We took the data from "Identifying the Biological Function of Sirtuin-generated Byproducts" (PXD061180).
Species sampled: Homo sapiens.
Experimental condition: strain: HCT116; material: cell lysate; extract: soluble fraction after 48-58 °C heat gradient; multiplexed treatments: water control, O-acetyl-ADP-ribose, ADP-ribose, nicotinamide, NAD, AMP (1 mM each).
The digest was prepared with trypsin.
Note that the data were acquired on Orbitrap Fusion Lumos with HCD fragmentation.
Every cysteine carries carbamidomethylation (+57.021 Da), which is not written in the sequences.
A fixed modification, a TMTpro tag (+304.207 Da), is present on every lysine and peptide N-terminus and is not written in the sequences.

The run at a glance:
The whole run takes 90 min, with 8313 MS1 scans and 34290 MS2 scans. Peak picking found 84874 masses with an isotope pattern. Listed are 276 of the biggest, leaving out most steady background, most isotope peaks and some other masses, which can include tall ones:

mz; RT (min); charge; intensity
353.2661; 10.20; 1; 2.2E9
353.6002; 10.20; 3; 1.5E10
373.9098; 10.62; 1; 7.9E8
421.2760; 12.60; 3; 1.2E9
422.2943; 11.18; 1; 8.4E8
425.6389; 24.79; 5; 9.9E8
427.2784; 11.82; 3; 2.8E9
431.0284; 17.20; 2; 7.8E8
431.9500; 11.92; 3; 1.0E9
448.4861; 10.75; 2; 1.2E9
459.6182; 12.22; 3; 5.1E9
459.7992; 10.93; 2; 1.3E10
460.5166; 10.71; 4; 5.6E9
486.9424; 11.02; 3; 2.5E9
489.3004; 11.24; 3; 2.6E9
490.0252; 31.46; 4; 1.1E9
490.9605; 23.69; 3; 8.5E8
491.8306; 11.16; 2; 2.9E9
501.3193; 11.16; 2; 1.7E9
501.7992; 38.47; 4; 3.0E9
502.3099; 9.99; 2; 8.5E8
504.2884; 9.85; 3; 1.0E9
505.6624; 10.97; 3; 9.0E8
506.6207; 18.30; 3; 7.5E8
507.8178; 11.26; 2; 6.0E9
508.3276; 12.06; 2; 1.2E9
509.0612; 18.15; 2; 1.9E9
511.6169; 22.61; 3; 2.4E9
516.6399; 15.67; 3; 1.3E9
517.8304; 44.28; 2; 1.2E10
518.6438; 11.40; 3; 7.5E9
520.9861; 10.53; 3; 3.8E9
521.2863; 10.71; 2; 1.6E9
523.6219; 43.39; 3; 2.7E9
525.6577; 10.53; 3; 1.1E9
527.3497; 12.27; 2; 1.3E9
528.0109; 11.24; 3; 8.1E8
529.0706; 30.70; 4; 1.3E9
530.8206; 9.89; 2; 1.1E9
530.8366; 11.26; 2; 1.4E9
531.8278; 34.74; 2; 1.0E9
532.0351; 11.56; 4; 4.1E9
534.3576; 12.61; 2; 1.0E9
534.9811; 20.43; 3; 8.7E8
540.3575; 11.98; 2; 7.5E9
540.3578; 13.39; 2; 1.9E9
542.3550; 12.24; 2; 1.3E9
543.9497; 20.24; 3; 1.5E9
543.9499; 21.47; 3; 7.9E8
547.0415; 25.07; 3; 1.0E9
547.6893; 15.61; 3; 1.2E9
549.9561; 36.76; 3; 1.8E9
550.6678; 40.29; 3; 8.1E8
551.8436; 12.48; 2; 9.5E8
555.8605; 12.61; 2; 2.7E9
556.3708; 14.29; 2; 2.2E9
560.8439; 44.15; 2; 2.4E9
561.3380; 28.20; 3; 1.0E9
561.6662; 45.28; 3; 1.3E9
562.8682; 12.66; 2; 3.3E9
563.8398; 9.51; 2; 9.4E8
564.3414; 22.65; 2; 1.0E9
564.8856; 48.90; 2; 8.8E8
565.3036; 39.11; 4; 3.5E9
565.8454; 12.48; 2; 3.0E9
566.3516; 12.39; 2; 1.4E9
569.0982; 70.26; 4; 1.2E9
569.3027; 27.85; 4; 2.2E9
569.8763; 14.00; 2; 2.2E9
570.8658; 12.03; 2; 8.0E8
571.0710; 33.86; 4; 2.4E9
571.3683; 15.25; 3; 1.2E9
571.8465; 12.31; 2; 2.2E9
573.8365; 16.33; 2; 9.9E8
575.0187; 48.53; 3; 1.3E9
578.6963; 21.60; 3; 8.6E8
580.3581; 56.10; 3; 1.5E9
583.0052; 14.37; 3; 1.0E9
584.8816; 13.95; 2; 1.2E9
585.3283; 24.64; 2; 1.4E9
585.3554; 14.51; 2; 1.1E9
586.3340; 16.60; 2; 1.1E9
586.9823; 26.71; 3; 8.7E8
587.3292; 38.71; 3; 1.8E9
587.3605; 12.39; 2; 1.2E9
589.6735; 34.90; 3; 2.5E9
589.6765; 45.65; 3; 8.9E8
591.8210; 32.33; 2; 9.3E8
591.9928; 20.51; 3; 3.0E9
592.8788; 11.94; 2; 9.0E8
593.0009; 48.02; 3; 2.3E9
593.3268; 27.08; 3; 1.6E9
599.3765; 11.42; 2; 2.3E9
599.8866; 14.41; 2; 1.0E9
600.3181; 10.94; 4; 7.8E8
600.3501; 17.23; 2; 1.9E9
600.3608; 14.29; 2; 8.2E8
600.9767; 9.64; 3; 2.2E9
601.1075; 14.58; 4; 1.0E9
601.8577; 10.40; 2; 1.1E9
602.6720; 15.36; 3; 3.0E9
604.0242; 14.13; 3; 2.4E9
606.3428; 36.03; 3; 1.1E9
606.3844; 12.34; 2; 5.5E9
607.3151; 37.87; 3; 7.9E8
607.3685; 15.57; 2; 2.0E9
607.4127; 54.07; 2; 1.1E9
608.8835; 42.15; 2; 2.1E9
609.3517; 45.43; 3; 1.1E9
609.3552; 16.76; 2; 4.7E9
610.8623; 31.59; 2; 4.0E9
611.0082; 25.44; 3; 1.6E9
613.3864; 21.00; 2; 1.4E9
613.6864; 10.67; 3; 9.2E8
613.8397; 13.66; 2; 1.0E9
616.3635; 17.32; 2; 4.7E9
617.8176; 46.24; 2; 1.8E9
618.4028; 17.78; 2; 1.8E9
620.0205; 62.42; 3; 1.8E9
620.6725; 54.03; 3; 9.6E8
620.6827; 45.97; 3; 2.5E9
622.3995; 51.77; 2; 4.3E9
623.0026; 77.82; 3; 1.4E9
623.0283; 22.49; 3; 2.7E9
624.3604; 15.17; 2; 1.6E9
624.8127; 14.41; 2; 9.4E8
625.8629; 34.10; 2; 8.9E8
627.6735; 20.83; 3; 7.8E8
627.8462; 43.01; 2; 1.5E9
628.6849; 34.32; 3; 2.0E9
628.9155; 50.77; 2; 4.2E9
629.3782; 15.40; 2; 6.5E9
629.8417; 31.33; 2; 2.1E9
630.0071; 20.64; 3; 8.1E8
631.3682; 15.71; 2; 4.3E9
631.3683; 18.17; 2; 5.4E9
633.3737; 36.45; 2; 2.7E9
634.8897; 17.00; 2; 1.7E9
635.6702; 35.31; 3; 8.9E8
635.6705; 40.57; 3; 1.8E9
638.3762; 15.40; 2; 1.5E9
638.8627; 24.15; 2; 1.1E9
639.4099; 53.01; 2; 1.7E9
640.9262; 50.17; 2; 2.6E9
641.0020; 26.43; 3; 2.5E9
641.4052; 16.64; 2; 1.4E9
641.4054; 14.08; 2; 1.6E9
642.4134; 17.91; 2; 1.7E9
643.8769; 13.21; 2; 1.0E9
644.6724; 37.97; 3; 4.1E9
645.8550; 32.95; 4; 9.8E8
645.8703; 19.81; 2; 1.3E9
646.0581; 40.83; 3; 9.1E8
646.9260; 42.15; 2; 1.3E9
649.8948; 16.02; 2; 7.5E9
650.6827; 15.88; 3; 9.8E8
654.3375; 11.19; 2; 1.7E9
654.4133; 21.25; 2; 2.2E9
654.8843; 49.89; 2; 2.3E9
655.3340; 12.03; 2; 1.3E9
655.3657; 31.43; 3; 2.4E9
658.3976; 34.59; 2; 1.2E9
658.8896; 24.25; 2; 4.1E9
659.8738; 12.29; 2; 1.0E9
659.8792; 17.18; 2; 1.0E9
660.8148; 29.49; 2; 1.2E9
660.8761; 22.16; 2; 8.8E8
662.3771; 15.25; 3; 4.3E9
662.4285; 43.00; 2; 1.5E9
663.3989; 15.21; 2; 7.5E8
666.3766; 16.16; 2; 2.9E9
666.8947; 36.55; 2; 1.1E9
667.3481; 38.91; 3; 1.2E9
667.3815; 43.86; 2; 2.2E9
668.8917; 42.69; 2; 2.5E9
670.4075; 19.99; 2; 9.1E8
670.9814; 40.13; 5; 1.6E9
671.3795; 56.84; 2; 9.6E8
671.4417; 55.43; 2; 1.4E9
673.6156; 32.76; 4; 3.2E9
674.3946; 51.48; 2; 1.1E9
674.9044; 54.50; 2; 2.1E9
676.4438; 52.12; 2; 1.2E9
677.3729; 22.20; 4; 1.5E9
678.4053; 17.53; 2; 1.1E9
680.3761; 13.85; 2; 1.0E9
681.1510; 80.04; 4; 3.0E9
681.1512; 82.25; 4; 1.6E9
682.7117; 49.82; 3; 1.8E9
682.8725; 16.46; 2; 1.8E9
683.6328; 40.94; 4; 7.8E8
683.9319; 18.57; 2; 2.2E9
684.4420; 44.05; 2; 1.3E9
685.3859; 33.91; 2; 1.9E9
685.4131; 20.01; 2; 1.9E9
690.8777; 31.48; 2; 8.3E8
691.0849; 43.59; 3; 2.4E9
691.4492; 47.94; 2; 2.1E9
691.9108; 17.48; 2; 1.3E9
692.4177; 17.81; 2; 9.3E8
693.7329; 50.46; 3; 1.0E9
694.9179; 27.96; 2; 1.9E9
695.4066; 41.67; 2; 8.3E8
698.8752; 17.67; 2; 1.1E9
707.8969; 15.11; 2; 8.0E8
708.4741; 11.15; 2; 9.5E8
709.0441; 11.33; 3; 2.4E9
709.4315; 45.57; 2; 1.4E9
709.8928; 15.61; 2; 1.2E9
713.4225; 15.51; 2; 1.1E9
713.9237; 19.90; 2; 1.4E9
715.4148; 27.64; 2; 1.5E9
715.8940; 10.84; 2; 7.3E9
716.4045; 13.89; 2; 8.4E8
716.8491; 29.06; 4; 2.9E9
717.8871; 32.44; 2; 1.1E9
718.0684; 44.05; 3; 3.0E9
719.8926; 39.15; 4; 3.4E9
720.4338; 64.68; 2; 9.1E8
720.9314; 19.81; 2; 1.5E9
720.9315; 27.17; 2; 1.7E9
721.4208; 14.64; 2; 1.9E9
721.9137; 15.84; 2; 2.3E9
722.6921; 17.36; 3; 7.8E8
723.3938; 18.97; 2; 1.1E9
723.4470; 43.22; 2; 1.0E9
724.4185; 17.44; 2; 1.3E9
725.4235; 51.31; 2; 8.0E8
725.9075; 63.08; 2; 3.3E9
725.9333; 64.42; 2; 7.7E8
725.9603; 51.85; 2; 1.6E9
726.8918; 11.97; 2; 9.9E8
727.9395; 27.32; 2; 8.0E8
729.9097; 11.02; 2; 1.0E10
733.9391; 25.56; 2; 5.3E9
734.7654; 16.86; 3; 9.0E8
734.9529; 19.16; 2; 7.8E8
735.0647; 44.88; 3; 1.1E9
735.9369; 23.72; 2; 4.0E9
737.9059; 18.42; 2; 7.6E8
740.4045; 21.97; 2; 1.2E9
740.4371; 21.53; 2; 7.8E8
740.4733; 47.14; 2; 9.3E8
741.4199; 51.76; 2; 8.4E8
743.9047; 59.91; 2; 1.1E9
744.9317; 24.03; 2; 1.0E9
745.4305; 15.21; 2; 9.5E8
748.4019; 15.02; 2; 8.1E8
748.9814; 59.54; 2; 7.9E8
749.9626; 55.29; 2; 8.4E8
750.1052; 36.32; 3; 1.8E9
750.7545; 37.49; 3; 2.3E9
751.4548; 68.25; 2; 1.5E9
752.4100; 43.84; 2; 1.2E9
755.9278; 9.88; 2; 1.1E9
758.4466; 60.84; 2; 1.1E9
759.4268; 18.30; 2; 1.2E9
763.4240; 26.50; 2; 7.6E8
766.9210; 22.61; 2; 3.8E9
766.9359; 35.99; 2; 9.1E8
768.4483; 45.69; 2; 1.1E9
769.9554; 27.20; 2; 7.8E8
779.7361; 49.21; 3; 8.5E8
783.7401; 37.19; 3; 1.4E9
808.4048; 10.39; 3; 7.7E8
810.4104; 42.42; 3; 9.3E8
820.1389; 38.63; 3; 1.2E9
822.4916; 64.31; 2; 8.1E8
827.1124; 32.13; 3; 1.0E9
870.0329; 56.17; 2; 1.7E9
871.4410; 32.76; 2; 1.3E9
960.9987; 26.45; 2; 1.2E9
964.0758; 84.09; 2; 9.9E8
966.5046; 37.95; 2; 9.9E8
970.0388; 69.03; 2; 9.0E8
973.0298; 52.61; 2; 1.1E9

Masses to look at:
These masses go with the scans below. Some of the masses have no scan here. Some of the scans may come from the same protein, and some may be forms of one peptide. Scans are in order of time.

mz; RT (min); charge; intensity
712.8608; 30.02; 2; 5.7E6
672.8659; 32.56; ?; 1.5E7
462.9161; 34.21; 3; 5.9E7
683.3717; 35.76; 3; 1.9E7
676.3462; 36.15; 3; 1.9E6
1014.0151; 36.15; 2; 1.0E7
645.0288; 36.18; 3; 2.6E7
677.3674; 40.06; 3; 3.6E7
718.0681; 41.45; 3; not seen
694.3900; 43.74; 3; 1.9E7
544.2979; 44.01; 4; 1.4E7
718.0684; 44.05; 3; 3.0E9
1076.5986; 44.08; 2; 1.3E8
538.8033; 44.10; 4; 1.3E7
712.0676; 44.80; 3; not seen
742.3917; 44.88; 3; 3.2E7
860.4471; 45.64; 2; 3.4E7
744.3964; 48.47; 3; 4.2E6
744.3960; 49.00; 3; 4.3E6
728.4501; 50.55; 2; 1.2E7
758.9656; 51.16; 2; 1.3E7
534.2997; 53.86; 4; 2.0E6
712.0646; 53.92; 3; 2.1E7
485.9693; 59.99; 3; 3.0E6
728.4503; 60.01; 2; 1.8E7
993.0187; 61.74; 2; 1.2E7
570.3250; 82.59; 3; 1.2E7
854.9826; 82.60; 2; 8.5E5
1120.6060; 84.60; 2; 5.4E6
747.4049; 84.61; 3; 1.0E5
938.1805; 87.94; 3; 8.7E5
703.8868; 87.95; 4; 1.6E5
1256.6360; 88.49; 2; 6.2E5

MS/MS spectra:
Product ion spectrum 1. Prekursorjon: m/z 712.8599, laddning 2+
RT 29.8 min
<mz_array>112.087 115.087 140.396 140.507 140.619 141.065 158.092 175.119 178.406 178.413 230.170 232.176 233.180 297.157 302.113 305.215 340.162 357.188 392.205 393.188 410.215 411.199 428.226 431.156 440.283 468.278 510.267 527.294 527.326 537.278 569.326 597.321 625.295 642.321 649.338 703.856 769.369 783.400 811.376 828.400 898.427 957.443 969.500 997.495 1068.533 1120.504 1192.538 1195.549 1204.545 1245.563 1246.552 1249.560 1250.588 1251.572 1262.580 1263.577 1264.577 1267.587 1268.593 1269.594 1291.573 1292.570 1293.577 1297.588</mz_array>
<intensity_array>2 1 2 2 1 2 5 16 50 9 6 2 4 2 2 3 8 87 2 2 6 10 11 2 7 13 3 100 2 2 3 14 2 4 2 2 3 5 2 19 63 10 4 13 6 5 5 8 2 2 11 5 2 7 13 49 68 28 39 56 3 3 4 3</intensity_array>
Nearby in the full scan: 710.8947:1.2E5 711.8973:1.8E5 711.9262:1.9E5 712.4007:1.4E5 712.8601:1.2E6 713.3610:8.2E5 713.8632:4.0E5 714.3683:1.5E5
Labelled peaks: 527.29: y5, 357.19: y3, 898.43: b4, 828.40: y7, 175.12: y1, 597.32: b2, 468.28: b1, 997.50: b5, 428.23: y4, 411.20: y4-17, 957.44: y8, 340.16: y3-17, 440.28: a1, 1068.53: b6, 410.22: y4-18, 158.09: y1-17, 783.40: b3, 642.32: y6, 969.50: a5, 510.27: y5-17, 305.22: intact tag, 569.33: a2, 703.86: precursor-18^2, 625.30: y6-17, 302.11: int. WD, 112.09: immonium R-17, 811.38: y7-17, 431.16: int. EWD
Best candidate: YEWDVAE[-18.0106]AR
Est. probability: 90%

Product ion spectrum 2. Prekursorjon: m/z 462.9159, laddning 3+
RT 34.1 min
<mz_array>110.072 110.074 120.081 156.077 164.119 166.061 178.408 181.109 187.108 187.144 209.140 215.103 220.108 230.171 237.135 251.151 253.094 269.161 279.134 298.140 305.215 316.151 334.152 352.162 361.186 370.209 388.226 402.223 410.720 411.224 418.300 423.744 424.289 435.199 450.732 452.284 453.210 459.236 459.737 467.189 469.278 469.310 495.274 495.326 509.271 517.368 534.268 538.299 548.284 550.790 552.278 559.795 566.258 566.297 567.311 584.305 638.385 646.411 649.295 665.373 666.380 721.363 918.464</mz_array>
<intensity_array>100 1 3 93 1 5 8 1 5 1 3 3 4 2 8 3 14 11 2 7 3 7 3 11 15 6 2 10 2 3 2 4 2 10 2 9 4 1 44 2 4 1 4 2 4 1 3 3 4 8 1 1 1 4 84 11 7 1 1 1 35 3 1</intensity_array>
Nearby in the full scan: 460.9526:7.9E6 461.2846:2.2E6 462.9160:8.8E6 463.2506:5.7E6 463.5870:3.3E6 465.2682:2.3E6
Labelled peaks: 110.07: immonium H, 156.08: y1, 567.31: b2, 459.74: b5^2, 666.38: b3, 361.19: y6^2, 253.09: int. HD, 584.31: y5, 269.16: y2, 352.16: int. DVH, 402.22: b4^2, 452.28: b1, 237.14: int. VH, 550.79: b7-18^2, 638.39: a3, 298.14: int. DVT-18, 316.15: int. DVT, 370.21: y3, 187.11: int. DV-28, 566.30: y5-18, 469.28: y4, 453.21: int. HDVT, 509.27: b6^2, 721.36: y6, 120.08: immonium F, 251.15: y2-18, 305.22: intact tag, 215.10: int. DV, 209.14: int. VH-28, 467.19: int. DVHD, 424.29: a1, 450.73: b5-18^2, 410.72: y7^2, 559.80: b7^2, 918.46: b5
Best candidate: FDVHDVTLH
Est. probability: 99%

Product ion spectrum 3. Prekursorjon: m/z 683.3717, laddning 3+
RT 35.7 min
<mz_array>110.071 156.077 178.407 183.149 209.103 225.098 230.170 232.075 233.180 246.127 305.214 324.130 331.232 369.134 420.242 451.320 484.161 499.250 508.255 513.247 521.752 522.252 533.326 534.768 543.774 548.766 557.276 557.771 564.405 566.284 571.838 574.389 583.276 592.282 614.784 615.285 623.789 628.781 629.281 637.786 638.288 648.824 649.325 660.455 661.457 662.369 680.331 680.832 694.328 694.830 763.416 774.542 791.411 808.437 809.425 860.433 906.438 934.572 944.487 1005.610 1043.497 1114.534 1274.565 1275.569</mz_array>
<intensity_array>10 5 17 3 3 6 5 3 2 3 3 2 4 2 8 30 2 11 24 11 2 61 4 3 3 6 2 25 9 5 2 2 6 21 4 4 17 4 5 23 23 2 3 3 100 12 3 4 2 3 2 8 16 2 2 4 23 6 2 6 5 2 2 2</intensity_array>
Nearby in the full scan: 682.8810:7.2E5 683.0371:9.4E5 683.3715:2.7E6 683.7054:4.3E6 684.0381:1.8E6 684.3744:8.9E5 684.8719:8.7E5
Labelled peaks: 661.46: y3, 522.25: b6^2, 451.32: y1, 557.77: b7^2, 906.44: b5, 638.29: b8^2 M+1, 637.79: b8^2, 791.41: b4, 662.37: b3, 513.25: b6-18^2, 110.07: immonium H, 564.41: y2, 774.54: y4, 420.24: b1, 934.57: y5, 548.77: b7-18^2, 1005.61: y6, 1043.50: b6, 629.28: b8-18^2 M+1, 628.78: b8-18^2, 331.23: y3^2, 533.33: b2, 232.08: int. AC, 305.21: intact tag, 209.10: int. HA, 763.42: a4, 1275.57: b8 M+1, 1114.53: b7, 571.84: y7^2, 1274.57: b8, 369.13: int. HAC, 324.13: int. DHA, 484.16: int. DHAC, 694.33: b9^2
Best candidate: DLEEDHACIPIK
Est. probability: 99%

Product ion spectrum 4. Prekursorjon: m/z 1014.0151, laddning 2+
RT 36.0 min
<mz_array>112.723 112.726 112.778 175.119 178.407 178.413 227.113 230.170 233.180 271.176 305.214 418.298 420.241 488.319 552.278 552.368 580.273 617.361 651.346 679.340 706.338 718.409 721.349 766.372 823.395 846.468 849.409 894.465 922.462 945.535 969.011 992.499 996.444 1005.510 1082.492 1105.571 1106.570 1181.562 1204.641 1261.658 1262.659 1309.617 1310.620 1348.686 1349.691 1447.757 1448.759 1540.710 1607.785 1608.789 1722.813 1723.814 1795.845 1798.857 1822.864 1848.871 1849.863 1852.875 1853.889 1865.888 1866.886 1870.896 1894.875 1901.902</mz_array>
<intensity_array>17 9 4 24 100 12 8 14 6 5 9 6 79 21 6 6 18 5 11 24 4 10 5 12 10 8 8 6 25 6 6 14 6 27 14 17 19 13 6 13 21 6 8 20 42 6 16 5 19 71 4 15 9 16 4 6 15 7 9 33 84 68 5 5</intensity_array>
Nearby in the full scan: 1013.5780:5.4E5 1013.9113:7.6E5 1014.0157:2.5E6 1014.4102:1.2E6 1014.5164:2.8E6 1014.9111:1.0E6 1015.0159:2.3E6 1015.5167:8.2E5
Labelled peaks: 420.24: b1, 1005.51: precursor-17^2, 922.46: b6, 679.34: b3, 175.12: y1, 488.32: y4, 1262.66: y11 M+1, 1348.69: y12, 1607.79: y14, 1106.57: y9 M+1, 580.27: b2, 1105.57: y9, 1082.49: b7, 1261.66: y11, 1181.56: b8, 766.37: b4, 651.35: a3, 823.40: b5, 718.41: y6, 305.21: intact tag, 846.47: y7, 1310.62: b9 M+1, 894.47: a6, 1204.64: y10, 945.54: y8, 552.28: a2, 1309.62: b9, 1447.76: y13, 617.36: y5, 271.18: y2-17, 1722.81: b13-17
Best candidate: DCVSGVCVQTETVLR
Est. probability: 99%

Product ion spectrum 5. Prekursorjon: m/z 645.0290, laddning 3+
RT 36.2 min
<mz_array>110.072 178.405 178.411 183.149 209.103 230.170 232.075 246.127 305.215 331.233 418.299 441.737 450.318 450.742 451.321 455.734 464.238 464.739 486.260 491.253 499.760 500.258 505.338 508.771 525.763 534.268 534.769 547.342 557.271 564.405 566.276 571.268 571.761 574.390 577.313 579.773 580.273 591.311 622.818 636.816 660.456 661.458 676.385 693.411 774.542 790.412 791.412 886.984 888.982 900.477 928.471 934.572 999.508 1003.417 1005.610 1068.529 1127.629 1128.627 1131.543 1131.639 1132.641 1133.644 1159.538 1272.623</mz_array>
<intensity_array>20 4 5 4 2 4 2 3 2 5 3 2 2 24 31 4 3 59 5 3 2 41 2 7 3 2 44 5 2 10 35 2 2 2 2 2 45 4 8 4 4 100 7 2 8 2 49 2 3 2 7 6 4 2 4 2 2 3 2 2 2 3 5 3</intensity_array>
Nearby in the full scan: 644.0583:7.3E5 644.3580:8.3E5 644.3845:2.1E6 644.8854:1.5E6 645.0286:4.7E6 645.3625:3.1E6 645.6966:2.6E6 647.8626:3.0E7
Compared with scan 3, this peptide measures about 115.03 Da lighter. Shared peaks include scan 3's y1, y2, y3, y3^2, y4, y5 and y6. Moved by the same mass: scan 3's b2 to 418.30 (b1 here), b3 to 547.34 (b2 here), b4 to 676.39 (b3 here), b5 to 791.41 (b4 here), b6 to 928.47 (b5 here).
Labelled peaks: 661.46: y3, 464.74: b5^2, 791.41: b4, 580.27: b7^2, 500.26: b6^2, 451.32: y1, 110.07: immonium H, 564.41: y2, 774.54: y4, 928.47: b5, 676.39: b3, 934.57: y5, 331.23: y3^2, 1159.54: b7, 547.34: b2, 455.73: b5-18^2, 636.82: b8^2, 999.51: b6, 1005.61: y6, 418.30: b1, 491.25: b6-18^2, 1272.62: b8, 900.48: a5, 571.27: b7-18^2, 232.08: int. AC, 305.22: intact tag, 1131.54: a7, 209.10: int. HA
Best candidate: LEEDHACIPIK
Est. probability: 99%

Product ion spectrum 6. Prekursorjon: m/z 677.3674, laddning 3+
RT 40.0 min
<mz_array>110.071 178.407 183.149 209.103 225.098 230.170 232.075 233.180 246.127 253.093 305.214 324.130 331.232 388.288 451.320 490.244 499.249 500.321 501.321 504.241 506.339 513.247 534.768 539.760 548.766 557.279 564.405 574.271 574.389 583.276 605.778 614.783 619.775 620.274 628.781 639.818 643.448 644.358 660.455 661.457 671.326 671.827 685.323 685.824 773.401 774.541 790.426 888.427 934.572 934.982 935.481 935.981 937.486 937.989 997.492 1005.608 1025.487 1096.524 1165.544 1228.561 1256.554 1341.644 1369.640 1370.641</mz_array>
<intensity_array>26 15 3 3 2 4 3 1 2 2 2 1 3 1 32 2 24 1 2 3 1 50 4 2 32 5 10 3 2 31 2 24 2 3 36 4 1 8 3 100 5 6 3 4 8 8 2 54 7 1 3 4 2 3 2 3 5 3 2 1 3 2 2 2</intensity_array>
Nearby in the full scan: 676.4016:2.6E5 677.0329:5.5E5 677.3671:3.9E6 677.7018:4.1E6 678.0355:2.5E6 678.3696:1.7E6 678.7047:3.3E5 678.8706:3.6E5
Compared with scan 3, the neutral mass is about 18.01 Da lighter. Recurring here: that scan's y1, y2, y3, y3^2, y4, y5 and y6. Moved by the same mass, divided by the ion's charge: scan 3's b3 to 644.36, b4 to 773.40, b5 to 888.43, b6 to 1025.49, b6^2 to 513.25.
Labelled peaks: 661.46: y3, 888.43: b5, 513.25: b6^2, 628.78: b8^2, 548.77: b7^2, 451.32: y1, 110.07: immonium H, 564.41: y2, 774.54: y4, 644.36: b3, 773.40: b4, 934.57: y5, 1025.49: b6, 685.82: b9^2 M+1, 504.24: b6-18^2, 685.32: b9^2, 1256.55: b8, 1005.61: y6, 232.08: int. AC, 331.23: y3^2, 1096.52: b7, 209.10: int. HA, 539.76: b7-18^2, 225.10: int. DH-28, 305.21: intact tag, 1370.64: b9 M+1, 1369.64: b9, 619.78: b8-18^2, 997.49: a6, 253.09: int. DH, 1341.64: a9, 1228.56: a8, 643.45: y3-18, 324.13: int. DHA
Best candidate: D[-18.0106]LEEDHACIPIK
Est. probability: 55%
Runners-up: DLE[-18.0106]EDHACIPIK (prob. 30%)

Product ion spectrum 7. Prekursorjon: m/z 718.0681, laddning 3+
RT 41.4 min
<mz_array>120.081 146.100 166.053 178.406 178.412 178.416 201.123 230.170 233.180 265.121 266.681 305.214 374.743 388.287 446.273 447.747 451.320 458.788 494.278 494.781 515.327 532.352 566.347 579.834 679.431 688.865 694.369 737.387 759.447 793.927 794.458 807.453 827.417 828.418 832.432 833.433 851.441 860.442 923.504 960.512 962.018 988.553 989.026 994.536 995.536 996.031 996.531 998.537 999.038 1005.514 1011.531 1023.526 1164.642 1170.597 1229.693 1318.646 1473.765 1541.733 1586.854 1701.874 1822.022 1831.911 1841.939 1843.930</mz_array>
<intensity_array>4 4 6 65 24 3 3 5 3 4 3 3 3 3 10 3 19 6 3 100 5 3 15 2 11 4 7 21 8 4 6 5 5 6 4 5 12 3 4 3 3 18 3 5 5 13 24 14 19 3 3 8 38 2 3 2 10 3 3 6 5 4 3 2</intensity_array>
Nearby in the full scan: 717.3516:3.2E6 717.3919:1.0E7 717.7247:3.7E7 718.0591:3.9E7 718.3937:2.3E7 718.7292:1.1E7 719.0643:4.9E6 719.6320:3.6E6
Labelled peaks: 494.78: b6^2, 1164.64: y8, 737.39: b11^2, 451.32: y1, 988.55: b6, 566.35: y2, 851.44: b13^2, 679.43: y3, 1473.77: b11, 759.45: b4-17, 1701.87: b13, 794.46: y4, 995.54: y6 M+1, 994.54: y6, 515.33: b2-17, 120.08: immonium F, 923.50: y5, 688.87: y10^2, 793.93: b12^2, 532.35: b2, 305.21: intact tag, 1586.85: b12, 1229.69: b9, 266.68: b2^2, 579.83: b8^2
Best candidate: ARPFPDGLAEDIDK
Est. probability: 99%

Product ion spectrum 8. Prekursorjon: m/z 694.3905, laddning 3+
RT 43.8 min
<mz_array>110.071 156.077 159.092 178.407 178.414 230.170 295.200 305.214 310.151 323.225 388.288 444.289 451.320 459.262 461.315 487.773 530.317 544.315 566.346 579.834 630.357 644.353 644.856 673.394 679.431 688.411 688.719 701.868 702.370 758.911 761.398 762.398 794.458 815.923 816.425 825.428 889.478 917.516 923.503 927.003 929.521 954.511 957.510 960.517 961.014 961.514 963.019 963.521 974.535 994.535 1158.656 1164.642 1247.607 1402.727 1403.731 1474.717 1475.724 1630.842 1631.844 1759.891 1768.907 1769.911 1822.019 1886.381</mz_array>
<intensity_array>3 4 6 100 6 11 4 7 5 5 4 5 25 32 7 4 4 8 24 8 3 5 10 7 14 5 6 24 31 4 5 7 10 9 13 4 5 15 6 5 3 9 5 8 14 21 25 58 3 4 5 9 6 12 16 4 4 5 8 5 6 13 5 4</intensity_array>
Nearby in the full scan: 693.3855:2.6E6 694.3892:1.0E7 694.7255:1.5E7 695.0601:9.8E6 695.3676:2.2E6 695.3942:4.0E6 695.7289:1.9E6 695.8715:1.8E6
Compared with scan 7, this peptide measures about 71.03 Da lighter. Shared peaks include that scan's y1, y2, y3, y4, y5, y6 and y8. Moved by the same mass, divided by the ion's charge: scan 7's b2 to 461.32 (b1 here), b6 to 917.52 (b5 here), b6^2 to 459.26 (b5^2 here), b8^2 to 544.32 (b7^2 here), b9 to 1158.66 (b8 here).
Labelled peaks: 459.26: b5^2, 702.37: b10^2 M+1, 451.32: y1, 701.87: b10^2, 566.35: y2, 1403.73: b10 M+1, 917.52: b5, 679.43: y3, 816.43: b12^2 M+1, 1402.73: b10, 794.46: y4, 815.92: b12^2, 1164.64: y8, 579.83: b8^2, 1631.84: b12 M+1, 544.32: b7^2, 762.40: y11^2, 461.32: b1, 305.21: intact tag, 923.50: y5, 688.72: precursor-17^3, 644.35: b9^2, 957.51: b6-17, 1158.66: b8, 1630.84: b12, 688.41: b3-17, 994.54: y6, 487.77: b6^2, 974.54: b6
Best candidate: RPFPDGLAEDIDK
Est. probability: 99%

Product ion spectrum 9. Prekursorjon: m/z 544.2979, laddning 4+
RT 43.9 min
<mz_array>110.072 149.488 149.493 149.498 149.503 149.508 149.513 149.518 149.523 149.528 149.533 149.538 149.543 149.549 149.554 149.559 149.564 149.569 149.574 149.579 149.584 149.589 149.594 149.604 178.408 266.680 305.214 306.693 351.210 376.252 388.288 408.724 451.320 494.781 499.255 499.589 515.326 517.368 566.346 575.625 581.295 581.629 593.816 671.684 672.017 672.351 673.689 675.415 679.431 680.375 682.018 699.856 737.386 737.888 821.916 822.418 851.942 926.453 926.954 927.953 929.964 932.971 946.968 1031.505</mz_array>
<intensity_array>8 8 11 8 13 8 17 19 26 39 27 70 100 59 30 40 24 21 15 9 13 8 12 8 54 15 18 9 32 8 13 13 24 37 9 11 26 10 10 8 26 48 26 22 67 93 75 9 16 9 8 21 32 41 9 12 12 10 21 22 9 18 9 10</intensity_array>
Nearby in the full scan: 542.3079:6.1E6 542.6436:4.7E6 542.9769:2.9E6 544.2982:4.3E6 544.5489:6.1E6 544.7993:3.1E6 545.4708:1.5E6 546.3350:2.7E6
Relative to scan 7, this peptide measures about 21.98 Da heavier. Shared peaks include that scan's b2^2, b6^2, b11^2 and y1. Shifted by that mass, divided by the ion's charge: scan 7's y10^2 to 699.86.
Labelled peaks: 737.89: b11^2 M+1, 494.78: b6^2, 351.21: y3^2, 737.39: b11^2, 593.82: y8^2, 515.33: b2-17, 451.32: y1, 699.86: y10^2, 305.21: intact tag, 266.68: b2^2, 408.72: y4^2, 822.42: y12^2 M+1, 821.92: y12^2, 306.69: b3-17^2, 376.25: b1
Best candidate: ARPFPDGLAEDIDK, carrying a sodium ion in place of a proton (+21.982 Da) at an undetermined site
Est. probability: 90%

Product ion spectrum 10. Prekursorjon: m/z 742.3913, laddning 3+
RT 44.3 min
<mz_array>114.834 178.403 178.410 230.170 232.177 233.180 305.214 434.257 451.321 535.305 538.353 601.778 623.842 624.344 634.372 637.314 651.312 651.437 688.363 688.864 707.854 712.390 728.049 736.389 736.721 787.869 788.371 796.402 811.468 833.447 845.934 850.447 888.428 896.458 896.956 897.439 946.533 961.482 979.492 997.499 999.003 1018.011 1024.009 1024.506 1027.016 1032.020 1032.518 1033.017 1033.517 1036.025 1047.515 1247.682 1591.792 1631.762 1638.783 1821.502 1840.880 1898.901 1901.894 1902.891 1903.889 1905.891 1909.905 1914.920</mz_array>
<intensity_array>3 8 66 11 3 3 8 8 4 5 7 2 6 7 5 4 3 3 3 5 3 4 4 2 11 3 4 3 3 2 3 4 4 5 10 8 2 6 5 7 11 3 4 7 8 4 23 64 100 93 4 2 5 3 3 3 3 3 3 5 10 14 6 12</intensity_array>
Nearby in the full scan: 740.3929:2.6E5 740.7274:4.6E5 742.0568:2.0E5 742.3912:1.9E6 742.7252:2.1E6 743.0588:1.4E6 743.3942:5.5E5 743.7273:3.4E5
Labelled peaks: none
Best candidate: no confident match

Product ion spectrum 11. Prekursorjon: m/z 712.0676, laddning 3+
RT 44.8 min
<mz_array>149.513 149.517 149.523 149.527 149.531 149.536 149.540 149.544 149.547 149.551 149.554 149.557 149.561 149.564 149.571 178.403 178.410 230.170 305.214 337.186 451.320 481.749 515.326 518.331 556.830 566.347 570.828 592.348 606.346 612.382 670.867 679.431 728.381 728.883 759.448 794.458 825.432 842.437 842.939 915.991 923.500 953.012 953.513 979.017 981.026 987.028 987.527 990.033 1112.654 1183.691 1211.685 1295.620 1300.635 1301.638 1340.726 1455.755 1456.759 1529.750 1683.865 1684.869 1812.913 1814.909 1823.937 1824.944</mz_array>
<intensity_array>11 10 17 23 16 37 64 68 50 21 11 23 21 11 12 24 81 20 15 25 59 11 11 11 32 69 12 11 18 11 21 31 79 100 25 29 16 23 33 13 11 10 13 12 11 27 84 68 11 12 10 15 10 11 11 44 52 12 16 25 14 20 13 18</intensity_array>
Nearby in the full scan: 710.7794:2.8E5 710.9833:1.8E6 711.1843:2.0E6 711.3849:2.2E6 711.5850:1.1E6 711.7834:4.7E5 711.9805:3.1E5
Labelled peaks: 728.88: b11^2 M+1, 728.38: b11^2, 566.35: y2, 451.32: y1, 1456.76: b11 M+1, 1455.76: b11, 842.94: b13^2 M+1, 679.43: y3, 794.46: y4, 1684.87: b13 M+1, 759.45: b4-17, 842.44: b13^2, 670.87: b10^2, 606.35: b9^2, 1683.87: b13, 305.21: intact tag, 953.51: b6-17, 1183.69: a9, 570.83: b8^2, 1340.73: b10, 612.38: b3-17, 515.33: b2-17, 923.50: y5, 1211.69: b9
Best candidate: ARPFPD[-18.0106]GLAEDIDK
Est. probability: 40%

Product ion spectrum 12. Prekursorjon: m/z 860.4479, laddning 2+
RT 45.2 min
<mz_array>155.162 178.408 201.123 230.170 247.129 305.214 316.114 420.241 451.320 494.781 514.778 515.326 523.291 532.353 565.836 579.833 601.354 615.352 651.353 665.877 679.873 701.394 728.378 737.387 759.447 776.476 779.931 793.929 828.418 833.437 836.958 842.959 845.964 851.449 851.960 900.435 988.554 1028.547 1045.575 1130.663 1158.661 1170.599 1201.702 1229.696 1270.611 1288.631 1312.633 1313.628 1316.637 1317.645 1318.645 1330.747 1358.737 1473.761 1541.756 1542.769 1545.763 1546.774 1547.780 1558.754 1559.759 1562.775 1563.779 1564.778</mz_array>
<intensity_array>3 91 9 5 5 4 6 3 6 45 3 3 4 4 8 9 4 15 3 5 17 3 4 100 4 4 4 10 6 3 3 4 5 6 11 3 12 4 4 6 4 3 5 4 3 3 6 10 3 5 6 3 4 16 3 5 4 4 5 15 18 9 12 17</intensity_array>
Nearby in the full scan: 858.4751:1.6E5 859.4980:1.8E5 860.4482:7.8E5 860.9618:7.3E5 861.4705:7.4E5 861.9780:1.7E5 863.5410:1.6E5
Compared with scan 7, this peptide measures about 432.30 Da lighter. Recurring here: scan 7's b2, b6, b6^2, b8^2, b9, b11, b11^2 and b12^2. Moved by the same mass: scan 7's y3 to 247.13 (y2 here).
Labelled peaks: 737.39: b11^2, 494.78: b6^2, 679.87: b10^2, 1473.76: b11, 615.35: b9^2, 988.55: b6, 793.93: b12^2, 579.83: b8^2, 1130.66: a8, 851.45: precursor-18^2, 316.11: int. AED, 247.13: y2, 1201.70: a9, 532.35: b2, 759.45: b4-17, 1358.74: b10, 1158.66: b8, 1028.55: b7-17, 728.38: b11-18^2, 1045.58: b7, 305.21: intact tag, 1229.70: b9, 523.29: b7^2, 776.48: b4, 514.78: b7-17^2, 1330.75: a10, 515.33: b2-17
Best candidate: ARPFPDGLAEDID
Est. probability: 99%

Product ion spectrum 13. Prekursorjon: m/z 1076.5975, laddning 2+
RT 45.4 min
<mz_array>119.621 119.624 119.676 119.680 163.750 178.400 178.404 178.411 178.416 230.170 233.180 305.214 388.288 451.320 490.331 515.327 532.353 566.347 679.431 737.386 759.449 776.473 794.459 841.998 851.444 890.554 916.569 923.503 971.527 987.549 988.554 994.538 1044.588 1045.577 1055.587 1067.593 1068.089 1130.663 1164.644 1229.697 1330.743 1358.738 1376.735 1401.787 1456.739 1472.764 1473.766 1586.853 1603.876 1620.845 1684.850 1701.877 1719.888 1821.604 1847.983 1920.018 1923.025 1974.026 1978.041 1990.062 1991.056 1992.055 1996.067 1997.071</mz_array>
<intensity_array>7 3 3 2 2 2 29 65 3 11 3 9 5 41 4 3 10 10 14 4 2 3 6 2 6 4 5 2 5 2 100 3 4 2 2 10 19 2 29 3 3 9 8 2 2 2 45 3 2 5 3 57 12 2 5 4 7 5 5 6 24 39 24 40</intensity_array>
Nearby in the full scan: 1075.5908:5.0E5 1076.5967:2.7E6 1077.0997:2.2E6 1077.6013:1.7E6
The same neutral mass as scan 7, in a different charge state, but 4 min later. The peaks in common include that scan's b13^2, y1, y2, y3, y4, y5, y6 and y8.
Labelled peaks: 988.55: b6, 1701.88: b13, 1473.77: b11, 451.32: y1, 1164.64: y8, 1068.09: precursor-17^2, 679.43: y3, 566.35: y2, 1067.59: precursor-18^2, 532.35: b2, 1358.74: b10, 305.21: intact tag, 1376.74: y10, 794.46: y4, 851.44: b13^2, 1620.85: y12, 971.53: b6-17, 737.39: b11^2, 515.33: b2-17, 1229.70: b9, 1684.85: b13-17, 1330.74: a10, 1586.85: b12, 776.47: b4, 994.54: y6, 923.50: y5, 1456.74: b11-17, 1045.58: b7, 759.45: b4-17
Best candidate: ARPFPDGLAEDIDK
Est. probability: 99%

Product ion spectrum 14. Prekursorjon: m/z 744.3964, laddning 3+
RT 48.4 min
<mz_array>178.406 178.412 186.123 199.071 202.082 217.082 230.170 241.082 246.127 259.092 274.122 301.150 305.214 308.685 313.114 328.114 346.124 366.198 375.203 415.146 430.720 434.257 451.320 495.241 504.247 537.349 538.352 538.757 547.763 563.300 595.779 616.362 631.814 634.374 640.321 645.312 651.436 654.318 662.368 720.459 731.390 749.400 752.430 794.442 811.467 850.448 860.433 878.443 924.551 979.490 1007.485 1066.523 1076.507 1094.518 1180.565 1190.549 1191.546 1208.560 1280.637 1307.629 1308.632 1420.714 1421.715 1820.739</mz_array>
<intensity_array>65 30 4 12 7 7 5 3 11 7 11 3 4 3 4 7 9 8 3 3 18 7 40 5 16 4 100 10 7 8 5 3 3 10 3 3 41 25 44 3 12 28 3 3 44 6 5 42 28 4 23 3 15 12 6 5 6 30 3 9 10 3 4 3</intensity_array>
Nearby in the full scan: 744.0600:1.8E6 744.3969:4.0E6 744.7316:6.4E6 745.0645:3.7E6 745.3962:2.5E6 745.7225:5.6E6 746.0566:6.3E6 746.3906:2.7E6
Labelled peaks: 538.35: y2, 811.47: y4, 662.37: b3, 878.44: b5, 651.44: y3, 451.32: y1, 1208.56: b8, 924.55: y5, 749.40: b4, 1007.49: b6, 1076.51: b7-18, 1094.52: b7, 731.39: b4-18, 199.07: int. SE-18, 246.13: int. LC-28, 274.12: int. LC, 1308.63: b9 M+1, 634.37: a3, 1307.63: b9, 346.12: int. SEE, 563.30: b2, 202.08: int. SN, 217.08: int. SE, 434.26: b1, 328.11: int. SEE-18, 259.09: int. EE, 1191.55: b8-18 M+1, 850.45: a5, 1180.57: a8, 860.43: b5-18, 1190.55: b8-18, 305.21: intact tag, 979.49: a6, 1421.72: b10 M+1, 1420.71: b10, 301.15: int. SNV, 241.08: int. EE-18, 794.44: y4-17, 1066.52: a7
Best candidate: ET[+27.9949]VSEESNVLCLSK
Est. probability: 75%
Runners-up: ETVS[+27.9949]EESNVLCLSK (prob. 15%)

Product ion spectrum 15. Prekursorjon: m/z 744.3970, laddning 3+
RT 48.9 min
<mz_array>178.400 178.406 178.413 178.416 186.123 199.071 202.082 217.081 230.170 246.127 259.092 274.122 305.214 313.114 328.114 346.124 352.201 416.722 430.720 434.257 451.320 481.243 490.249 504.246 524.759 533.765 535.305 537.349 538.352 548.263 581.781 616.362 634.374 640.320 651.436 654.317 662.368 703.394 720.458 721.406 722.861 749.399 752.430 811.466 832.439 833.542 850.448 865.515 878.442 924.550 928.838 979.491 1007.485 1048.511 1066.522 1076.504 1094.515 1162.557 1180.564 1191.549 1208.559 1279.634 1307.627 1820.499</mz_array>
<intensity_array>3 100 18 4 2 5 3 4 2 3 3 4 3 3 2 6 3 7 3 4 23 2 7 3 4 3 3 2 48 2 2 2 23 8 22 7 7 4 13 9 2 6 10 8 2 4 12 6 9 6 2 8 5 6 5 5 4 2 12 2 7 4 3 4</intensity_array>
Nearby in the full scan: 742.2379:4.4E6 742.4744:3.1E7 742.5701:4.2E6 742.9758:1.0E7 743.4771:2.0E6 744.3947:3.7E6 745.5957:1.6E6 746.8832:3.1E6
Labelled peaks: 538.35: y2, 634.37: b3, 451.32: y1, 651.44: y3, 850.45: b5, 1180.56: a8, 721.41: b4, 811.47: y4, 979.49: b6, 1208.56: b8, 924.55: y5, 346.12: int. SEE, 1066.52: a7, 1076.50: b7-18, 434.26: b1, 1279.63: a9, 703.39: b4-18, 1094.52: b7, 1307.63: b9, 535.31: b2, 305.21: intact tag, 616.36: b3-18, 328.11: int. SEE-18, 832.44: b5-18
Best candidate: ETVSEES[+27.9949]NVLCLSK
Est. probability: 25%

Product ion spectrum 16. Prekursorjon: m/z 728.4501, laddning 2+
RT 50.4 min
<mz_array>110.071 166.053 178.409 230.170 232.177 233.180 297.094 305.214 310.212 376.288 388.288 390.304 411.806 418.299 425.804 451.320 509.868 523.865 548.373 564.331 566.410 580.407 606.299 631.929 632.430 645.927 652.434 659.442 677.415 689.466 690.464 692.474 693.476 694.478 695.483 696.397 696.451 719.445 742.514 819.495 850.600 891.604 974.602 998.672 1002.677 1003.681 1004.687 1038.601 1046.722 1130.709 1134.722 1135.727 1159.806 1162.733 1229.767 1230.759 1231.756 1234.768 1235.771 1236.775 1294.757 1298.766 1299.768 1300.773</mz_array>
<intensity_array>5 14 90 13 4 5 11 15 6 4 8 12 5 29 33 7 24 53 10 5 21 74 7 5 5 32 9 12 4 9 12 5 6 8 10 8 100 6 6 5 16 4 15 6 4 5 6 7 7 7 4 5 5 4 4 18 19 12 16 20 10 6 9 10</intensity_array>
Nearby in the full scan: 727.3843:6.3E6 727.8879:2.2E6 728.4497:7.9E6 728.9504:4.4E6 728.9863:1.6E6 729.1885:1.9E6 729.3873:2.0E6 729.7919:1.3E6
Labelled peaks: 696.45: precursor-64^2, 580.41: b5^2, 523.87: b4^2, 645.93: b6^2, 418.30: b1, 850.60: b2, 974.60: y6-64, 305.21: intact tag, 166.05: y1, 390.30: a1, 297.09: y2, 1046.72: b4, 1038.60: y6, 606.30: y5, 742.51: int. KPVL, 719.45: precursor-18^2, 310.21: int. PVL, 1159.81: b5
Best candidate: IKPVLMM[+15.9949]
Est. probability: 95%

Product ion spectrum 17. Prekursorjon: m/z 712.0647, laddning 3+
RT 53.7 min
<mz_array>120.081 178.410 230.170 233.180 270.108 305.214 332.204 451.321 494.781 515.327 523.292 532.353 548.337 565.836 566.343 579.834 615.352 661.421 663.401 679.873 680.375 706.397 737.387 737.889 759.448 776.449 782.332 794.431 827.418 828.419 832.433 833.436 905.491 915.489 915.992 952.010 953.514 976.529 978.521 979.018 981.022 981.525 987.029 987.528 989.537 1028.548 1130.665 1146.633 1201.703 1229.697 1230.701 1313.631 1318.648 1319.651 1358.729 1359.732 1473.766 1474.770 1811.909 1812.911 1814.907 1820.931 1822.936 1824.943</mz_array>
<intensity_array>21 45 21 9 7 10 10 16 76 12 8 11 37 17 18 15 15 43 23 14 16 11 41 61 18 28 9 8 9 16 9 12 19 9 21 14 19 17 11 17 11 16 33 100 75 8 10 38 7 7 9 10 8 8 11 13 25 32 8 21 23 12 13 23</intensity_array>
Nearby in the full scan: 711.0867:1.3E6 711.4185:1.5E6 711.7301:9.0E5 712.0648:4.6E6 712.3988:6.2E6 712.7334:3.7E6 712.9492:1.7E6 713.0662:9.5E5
Against scan 13, this peptide measures about 18.01 Da lighter. Shared peaks include that scan's b2, b9, b10, b11, b11^2 and y1. Shifted by that mass: that scan's y2 to 548.34, y3 to 661.42, y4 to 776.45, y5 to 905.49, y6 to 976.53.
Labelled peaks: 494.78: b6^2, 737.89: b11^2 M+1, 661.42: y3, 737.39: b11^2, 1146.63: y8, 548.34: y2, 1474.77: b11 M+1, 776.45: y4, 1473.77: b11, 120.08: immonium F, 905.49: y5, 759.45: b4-17, 976.53: y6, 680.38: b10^2 M+1, 451.32: y1, 615.35: b9^2, 579.83: b8^2, 679.87: b10^2, 1359.73: b10 M+1, 515.33: b2-17, 833.44: b13-18^2, 1358.73: b10, 532.35: b2, 706.40: precursor-17^3, 305.21: intact tag, 1230.70: b9 M+1, 523.29: b7^2, 1028.55: b7-17, 1229.70: b9, 270.11: int. PDG, 1201.70: a9
Best candidate: ARPFPDGLAEDID[-18.0106]K
Est. probability: 90%

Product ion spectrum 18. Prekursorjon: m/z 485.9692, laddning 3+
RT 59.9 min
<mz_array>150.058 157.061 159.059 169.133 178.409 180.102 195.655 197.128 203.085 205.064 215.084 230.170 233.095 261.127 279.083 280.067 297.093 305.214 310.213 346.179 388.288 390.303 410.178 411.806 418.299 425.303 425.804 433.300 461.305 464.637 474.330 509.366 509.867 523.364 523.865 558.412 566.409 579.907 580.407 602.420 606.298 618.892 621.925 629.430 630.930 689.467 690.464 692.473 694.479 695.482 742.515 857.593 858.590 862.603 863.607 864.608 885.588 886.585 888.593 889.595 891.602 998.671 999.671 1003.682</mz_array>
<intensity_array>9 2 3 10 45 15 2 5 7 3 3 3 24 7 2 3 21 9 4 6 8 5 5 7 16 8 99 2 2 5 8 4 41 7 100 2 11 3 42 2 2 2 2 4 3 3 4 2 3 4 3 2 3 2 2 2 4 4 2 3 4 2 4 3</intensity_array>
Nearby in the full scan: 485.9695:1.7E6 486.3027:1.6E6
Same neutral mass as scan 16, at another charge, but 10 min later. A modification may sit on another residue here, which would move the fragments between the two sites. Recurring here: scan 16's b1, b4^2, b5^2, y2 and y5.
Labelled peaks: 523.87: b4^2, 425.80: b2^2, 580.41: b5^2, 233.10: y2-64, 297.09: y2, 418.30: b1, 169.13: int. PV-28, 150.06: y1, 305.21: intact tag, 474.33: b3^2, 261.13: int. LM[+15.9949], 346.18: y3-64, 390.30: a1, 197.13: int. PV, 410.18: y3, 464.64: precursor-64^3, 310.21: int. PVL, 629.43: int. KPV, 742.52: int. KPVL, 279.08: y2-18, 606.30: y5
Best candidate: IKPVLM[+15.9949]M
Est. probability: 98%

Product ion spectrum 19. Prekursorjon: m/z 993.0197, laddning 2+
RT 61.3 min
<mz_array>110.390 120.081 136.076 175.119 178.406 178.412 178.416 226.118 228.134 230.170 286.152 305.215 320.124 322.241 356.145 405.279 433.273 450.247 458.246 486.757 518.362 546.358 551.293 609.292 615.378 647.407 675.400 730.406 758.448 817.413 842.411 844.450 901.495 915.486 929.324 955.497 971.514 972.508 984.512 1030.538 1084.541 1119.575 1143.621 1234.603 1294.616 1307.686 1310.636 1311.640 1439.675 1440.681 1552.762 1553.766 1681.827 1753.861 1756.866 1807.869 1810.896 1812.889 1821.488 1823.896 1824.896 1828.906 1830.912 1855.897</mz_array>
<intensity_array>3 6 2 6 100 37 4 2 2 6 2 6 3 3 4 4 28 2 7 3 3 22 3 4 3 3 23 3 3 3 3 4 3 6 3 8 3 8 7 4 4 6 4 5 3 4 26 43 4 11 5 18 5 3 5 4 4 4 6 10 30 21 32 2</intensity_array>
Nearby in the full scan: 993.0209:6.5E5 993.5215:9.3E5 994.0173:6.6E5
Labelled peaks: 433.27: b1, 1310.64: y10, 675.40: b3, 546.36: b2, 955.50: y7, 984.51: precursor-17^2, 305.22: intact tag, 175.12: y1, 120.08: immonium F, 1552.76: y12, 1439.68: y11, 1030.54: b6, 405.28: a1, 1084.54: y8, 356.15: int. EPE, 1143.62: b7, 518.36: a2, 647.41: a3, 842.41: y6, 901.50: b5, 551.29: y4, 286.15: y2-17, 450.25: y3, 136.08: immonium Y
Best candidate: QLEPEELYQTFQR
Est. probability: 99%

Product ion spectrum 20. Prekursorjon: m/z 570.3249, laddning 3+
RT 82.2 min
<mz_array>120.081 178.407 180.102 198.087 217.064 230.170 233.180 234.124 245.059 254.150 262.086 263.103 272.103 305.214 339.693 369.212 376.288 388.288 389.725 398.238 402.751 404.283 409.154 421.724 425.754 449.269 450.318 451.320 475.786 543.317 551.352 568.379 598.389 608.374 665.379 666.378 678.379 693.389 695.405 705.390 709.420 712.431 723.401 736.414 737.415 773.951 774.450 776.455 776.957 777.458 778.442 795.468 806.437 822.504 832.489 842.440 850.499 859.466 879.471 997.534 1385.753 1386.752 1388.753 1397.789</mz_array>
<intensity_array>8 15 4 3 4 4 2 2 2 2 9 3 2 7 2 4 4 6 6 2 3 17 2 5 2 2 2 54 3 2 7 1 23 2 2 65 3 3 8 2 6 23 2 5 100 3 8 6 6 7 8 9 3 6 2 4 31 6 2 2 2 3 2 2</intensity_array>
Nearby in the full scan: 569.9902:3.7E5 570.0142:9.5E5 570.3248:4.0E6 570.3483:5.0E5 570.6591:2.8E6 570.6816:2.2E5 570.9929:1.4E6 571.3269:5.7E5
Labelled peaks: 737.42: b4, 666.38: b3, 451.32: y1, 850.50: b5, 598.39: y2, 712.43: y3, 404.28: b1, 795.47: y4-64, 262.09: int. M[+15.9949]N, 695.41: y3-17, 120.08: immonium F, 305.21: intact tag, 551.35: b2, 709.42: a4, 822.50: a5, 859.47: y4, 421.72: y4-17^2, 842.44: y4-17, 376.29: a1, 263.10: int. FD, 997.53: b6, 409.15: int. M[+15.9949]NF, 832.49: b5-18
Best candidate: VFDAIM[+15.9949]NFK
Est. probability: 99%

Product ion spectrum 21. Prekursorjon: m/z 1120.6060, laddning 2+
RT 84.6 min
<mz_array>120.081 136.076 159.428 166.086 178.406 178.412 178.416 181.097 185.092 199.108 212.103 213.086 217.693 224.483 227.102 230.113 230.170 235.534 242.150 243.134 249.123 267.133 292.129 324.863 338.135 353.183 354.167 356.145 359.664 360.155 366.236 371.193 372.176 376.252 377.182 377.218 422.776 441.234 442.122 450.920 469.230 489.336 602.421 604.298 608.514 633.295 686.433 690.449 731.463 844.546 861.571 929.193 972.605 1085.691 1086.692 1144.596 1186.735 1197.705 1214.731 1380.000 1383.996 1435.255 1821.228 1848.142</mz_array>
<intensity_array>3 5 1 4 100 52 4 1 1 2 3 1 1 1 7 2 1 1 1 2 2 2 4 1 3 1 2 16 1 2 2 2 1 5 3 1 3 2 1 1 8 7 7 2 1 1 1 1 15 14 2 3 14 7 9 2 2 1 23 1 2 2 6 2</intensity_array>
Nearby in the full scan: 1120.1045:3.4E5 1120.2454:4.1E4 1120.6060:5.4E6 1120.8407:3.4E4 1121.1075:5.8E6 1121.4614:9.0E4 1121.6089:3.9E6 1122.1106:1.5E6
Labelled peaks: 1214.73: b8, 356.15: int. EPE, 731.46: b4, 844.55: b5, 972.61: b6, 1086.69: b7 M+1, 469.23: int. LEPE, 602.42: b3, 1085.69: b7, 489.34: b2, 376.25: b1, 136.08: immonium Y, 166.09: y1, 338.14: int. EPE-18, 377.18: y3-18, 120.08: immonium F, 1186.74: a8, 371.19: int. ELQ, 354.17: int. EEL-18, 267.13: y2, 249.12: y2-18, 372.18: int. EEL, 1197.71: b8-17, 353.18: int. ELQ-18
Best candidate: ALLELQLEPEELYQTF
Est. probability: 99%

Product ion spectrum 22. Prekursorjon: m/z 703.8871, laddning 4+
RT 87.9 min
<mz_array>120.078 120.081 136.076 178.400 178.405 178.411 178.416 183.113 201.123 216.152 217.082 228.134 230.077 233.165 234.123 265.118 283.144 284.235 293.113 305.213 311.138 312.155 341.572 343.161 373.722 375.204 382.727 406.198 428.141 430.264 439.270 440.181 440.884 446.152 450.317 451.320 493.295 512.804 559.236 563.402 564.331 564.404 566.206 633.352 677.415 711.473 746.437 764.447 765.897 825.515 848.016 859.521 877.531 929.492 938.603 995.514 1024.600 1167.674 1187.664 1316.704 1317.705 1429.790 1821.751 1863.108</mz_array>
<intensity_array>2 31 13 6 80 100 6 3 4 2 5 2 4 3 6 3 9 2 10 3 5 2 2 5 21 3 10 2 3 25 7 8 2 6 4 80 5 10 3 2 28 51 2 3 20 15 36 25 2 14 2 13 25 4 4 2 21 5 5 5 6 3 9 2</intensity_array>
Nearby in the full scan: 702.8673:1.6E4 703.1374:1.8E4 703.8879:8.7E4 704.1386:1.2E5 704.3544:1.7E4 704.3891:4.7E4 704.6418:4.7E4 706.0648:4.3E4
Labelled peaks: 451.32: y1, 564.40: y2, 746.44: b5-18, 120.08: immonium F, 564.33: b3, 764.45: b5, 877.53: b6, 1024.60: b7, 677.42: b4, 711.47: y3, 825.52: y4, 859.52: b6-18, 136.08: immonium Y, 293.11: int. YE, 283.14: int. FY-28, 440.18: int. FYE, 1317.71: b9 M+1, 446.15: int. SEND, 217.08: int. SE, 493.30: b2, 311.14: int. FY, 1316.70: b9, 1187.66: b8, 343.16: int. NDL, 1167.67: y7, 201.12: int. IS, 230.08: int. ND, 938.60: y5, 375.20: int. LNF, 183.11: int. IS-18, 305.21: intact tag, 265.12: int. YE-28, 1429.79: b10, 228.13: int. LN, 406.20: int. YEL
Best candidate: STAISLFYELSENDLNFIK
Est. probability: 99%

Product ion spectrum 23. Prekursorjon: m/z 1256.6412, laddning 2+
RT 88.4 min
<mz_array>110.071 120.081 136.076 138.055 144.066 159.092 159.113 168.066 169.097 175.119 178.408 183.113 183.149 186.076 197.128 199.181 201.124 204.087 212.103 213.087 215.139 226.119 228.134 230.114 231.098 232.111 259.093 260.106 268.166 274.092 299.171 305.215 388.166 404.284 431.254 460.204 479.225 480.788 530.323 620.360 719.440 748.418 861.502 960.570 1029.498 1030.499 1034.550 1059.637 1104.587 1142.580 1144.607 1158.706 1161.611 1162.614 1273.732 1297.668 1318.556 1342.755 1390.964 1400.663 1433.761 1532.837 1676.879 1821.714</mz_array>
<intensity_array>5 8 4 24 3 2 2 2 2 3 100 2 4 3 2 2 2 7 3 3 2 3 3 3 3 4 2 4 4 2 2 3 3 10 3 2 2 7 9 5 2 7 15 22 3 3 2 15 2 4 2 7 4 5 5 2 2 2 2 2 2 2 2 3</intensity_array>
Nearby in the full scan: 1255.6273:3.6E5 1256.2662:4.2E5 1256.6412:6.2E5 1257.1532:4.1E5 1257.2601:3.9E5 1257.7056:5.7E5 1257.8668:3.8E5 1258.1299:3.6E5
Labelled peaks: 960.57: b7, 861.50: b6, 1059.64: b8, 404.28: b1, 748.42: b5, 1158.71: b9, 620.36: b3, 1273.73: b10, 388.17: int. CVQ, 231.10: y2-18, 305.22: intact tag, 1532.84: b12, 1433.76: b11, 1676.88: b14, 460.20: y4-18
Best candidate: VTDGALVVVDCVSGVCVQTET
Est. probability: 90%

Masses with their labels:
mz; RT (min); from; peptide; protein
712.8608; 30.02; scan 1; YEWDVAE[-18.0106]AR; EEF2
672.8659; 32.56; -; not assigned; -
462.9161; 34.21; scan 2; FDVHDVTLH; EEF2
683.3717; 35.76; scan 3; DLEEDHACIPIK; EEF2
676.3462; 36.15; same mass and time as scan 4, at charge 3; DCVSGVCVQTETVLR; EEF2
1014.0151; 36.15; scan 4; DCVSGVCVQTETVLR; EEF2
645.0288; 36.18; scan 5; LEEDHACIPIK; EEF2
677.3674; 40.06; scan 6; D[-18.0106]LEEDHACIPIK (site uncertain); EEF2
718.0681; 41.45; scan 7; ARPFPDGLAEDIDK; EEF2
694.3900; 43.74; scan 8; RPFPDGLAEDIDK; EEF2
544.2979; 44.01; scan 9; ARPFPDGLAEDIDK plus a sodium ion in place of a proton (+21.982 Da), site not determined; EEF2
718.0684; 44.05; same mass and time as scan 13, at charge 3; ARPFPDGLAEDIDK; EEF2
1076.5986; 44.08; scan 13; ARPFPDGLAEDIDK; EEF2
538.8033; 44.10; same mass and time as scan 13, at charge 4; ARPFPDGLAEDIDK; EEF2
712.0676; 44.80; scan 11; ARPFPD[-18.0106]GLAEDIDK (only a guess); EEF2, if the peptide is right
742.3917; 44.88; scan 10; not assigned; -
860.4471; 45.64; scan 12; ARPFPDGLAEDID; EEF2
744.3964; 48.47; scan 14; ET[+27.9949]VSEESNVLCLSK (site uncertain); EEF2
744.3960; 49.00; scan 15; ETVSEES[+27.9949]NVLCLSK (only a guess); EEF2, if the peptide is right
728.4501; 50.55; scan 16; IKPVLMM[+15.9949]; EEF2
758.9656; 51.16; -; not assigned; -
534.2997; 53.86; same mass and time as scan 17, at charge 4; ARPFPDGLAEDID[-18.0106]K; EEF2
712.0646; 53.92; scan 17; ARPFPDGLAEDID[-18.0106]K; EEF2
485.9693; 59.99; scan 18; IKPVLM[+15.9949]M; EEF2
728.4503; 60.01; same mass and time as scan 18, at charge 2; IKPVLM[+15.9949]M; EEF2
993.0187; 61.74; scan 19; QLEPEELYQTFQR; EEF2
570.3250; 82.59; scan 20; VFDAIM[+15.9949]NFK; EEF2
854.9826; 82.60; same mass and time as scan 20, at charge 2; VFDAIM[+15.9949]NFK; EEF2
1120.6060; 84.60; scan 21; ALLELQLEPEELYQTF; EEF2
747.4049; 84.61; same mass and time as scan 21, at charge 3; ALLELQLEPEELYQTF; EEF2
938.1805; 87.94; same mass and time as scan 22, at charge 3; STAISLFYELSENDLNFIK; EEF2
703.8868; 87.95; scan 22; STAISLFYELSENDLNFIK; EEF2
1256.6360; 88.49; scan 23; VTDGALVVVDCVSGVCVQTET; EEF2

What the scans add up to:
- Scans 1, 2, 3, 4, 5, 6, 7, 8, 9, 12, 13, 14, 16, 17, 18, 19, 20, 21, 22 and 23: 15 peptides of Elongation factor 2 (EEF2, P13639). These scans cover residues 72-90, 121-144, 151-157, 163-180, 300-308, 560-571, 581-594, 606-619, 639-647 and 702-710 of its 858 residues. Scans 11 and 15 may belong here too.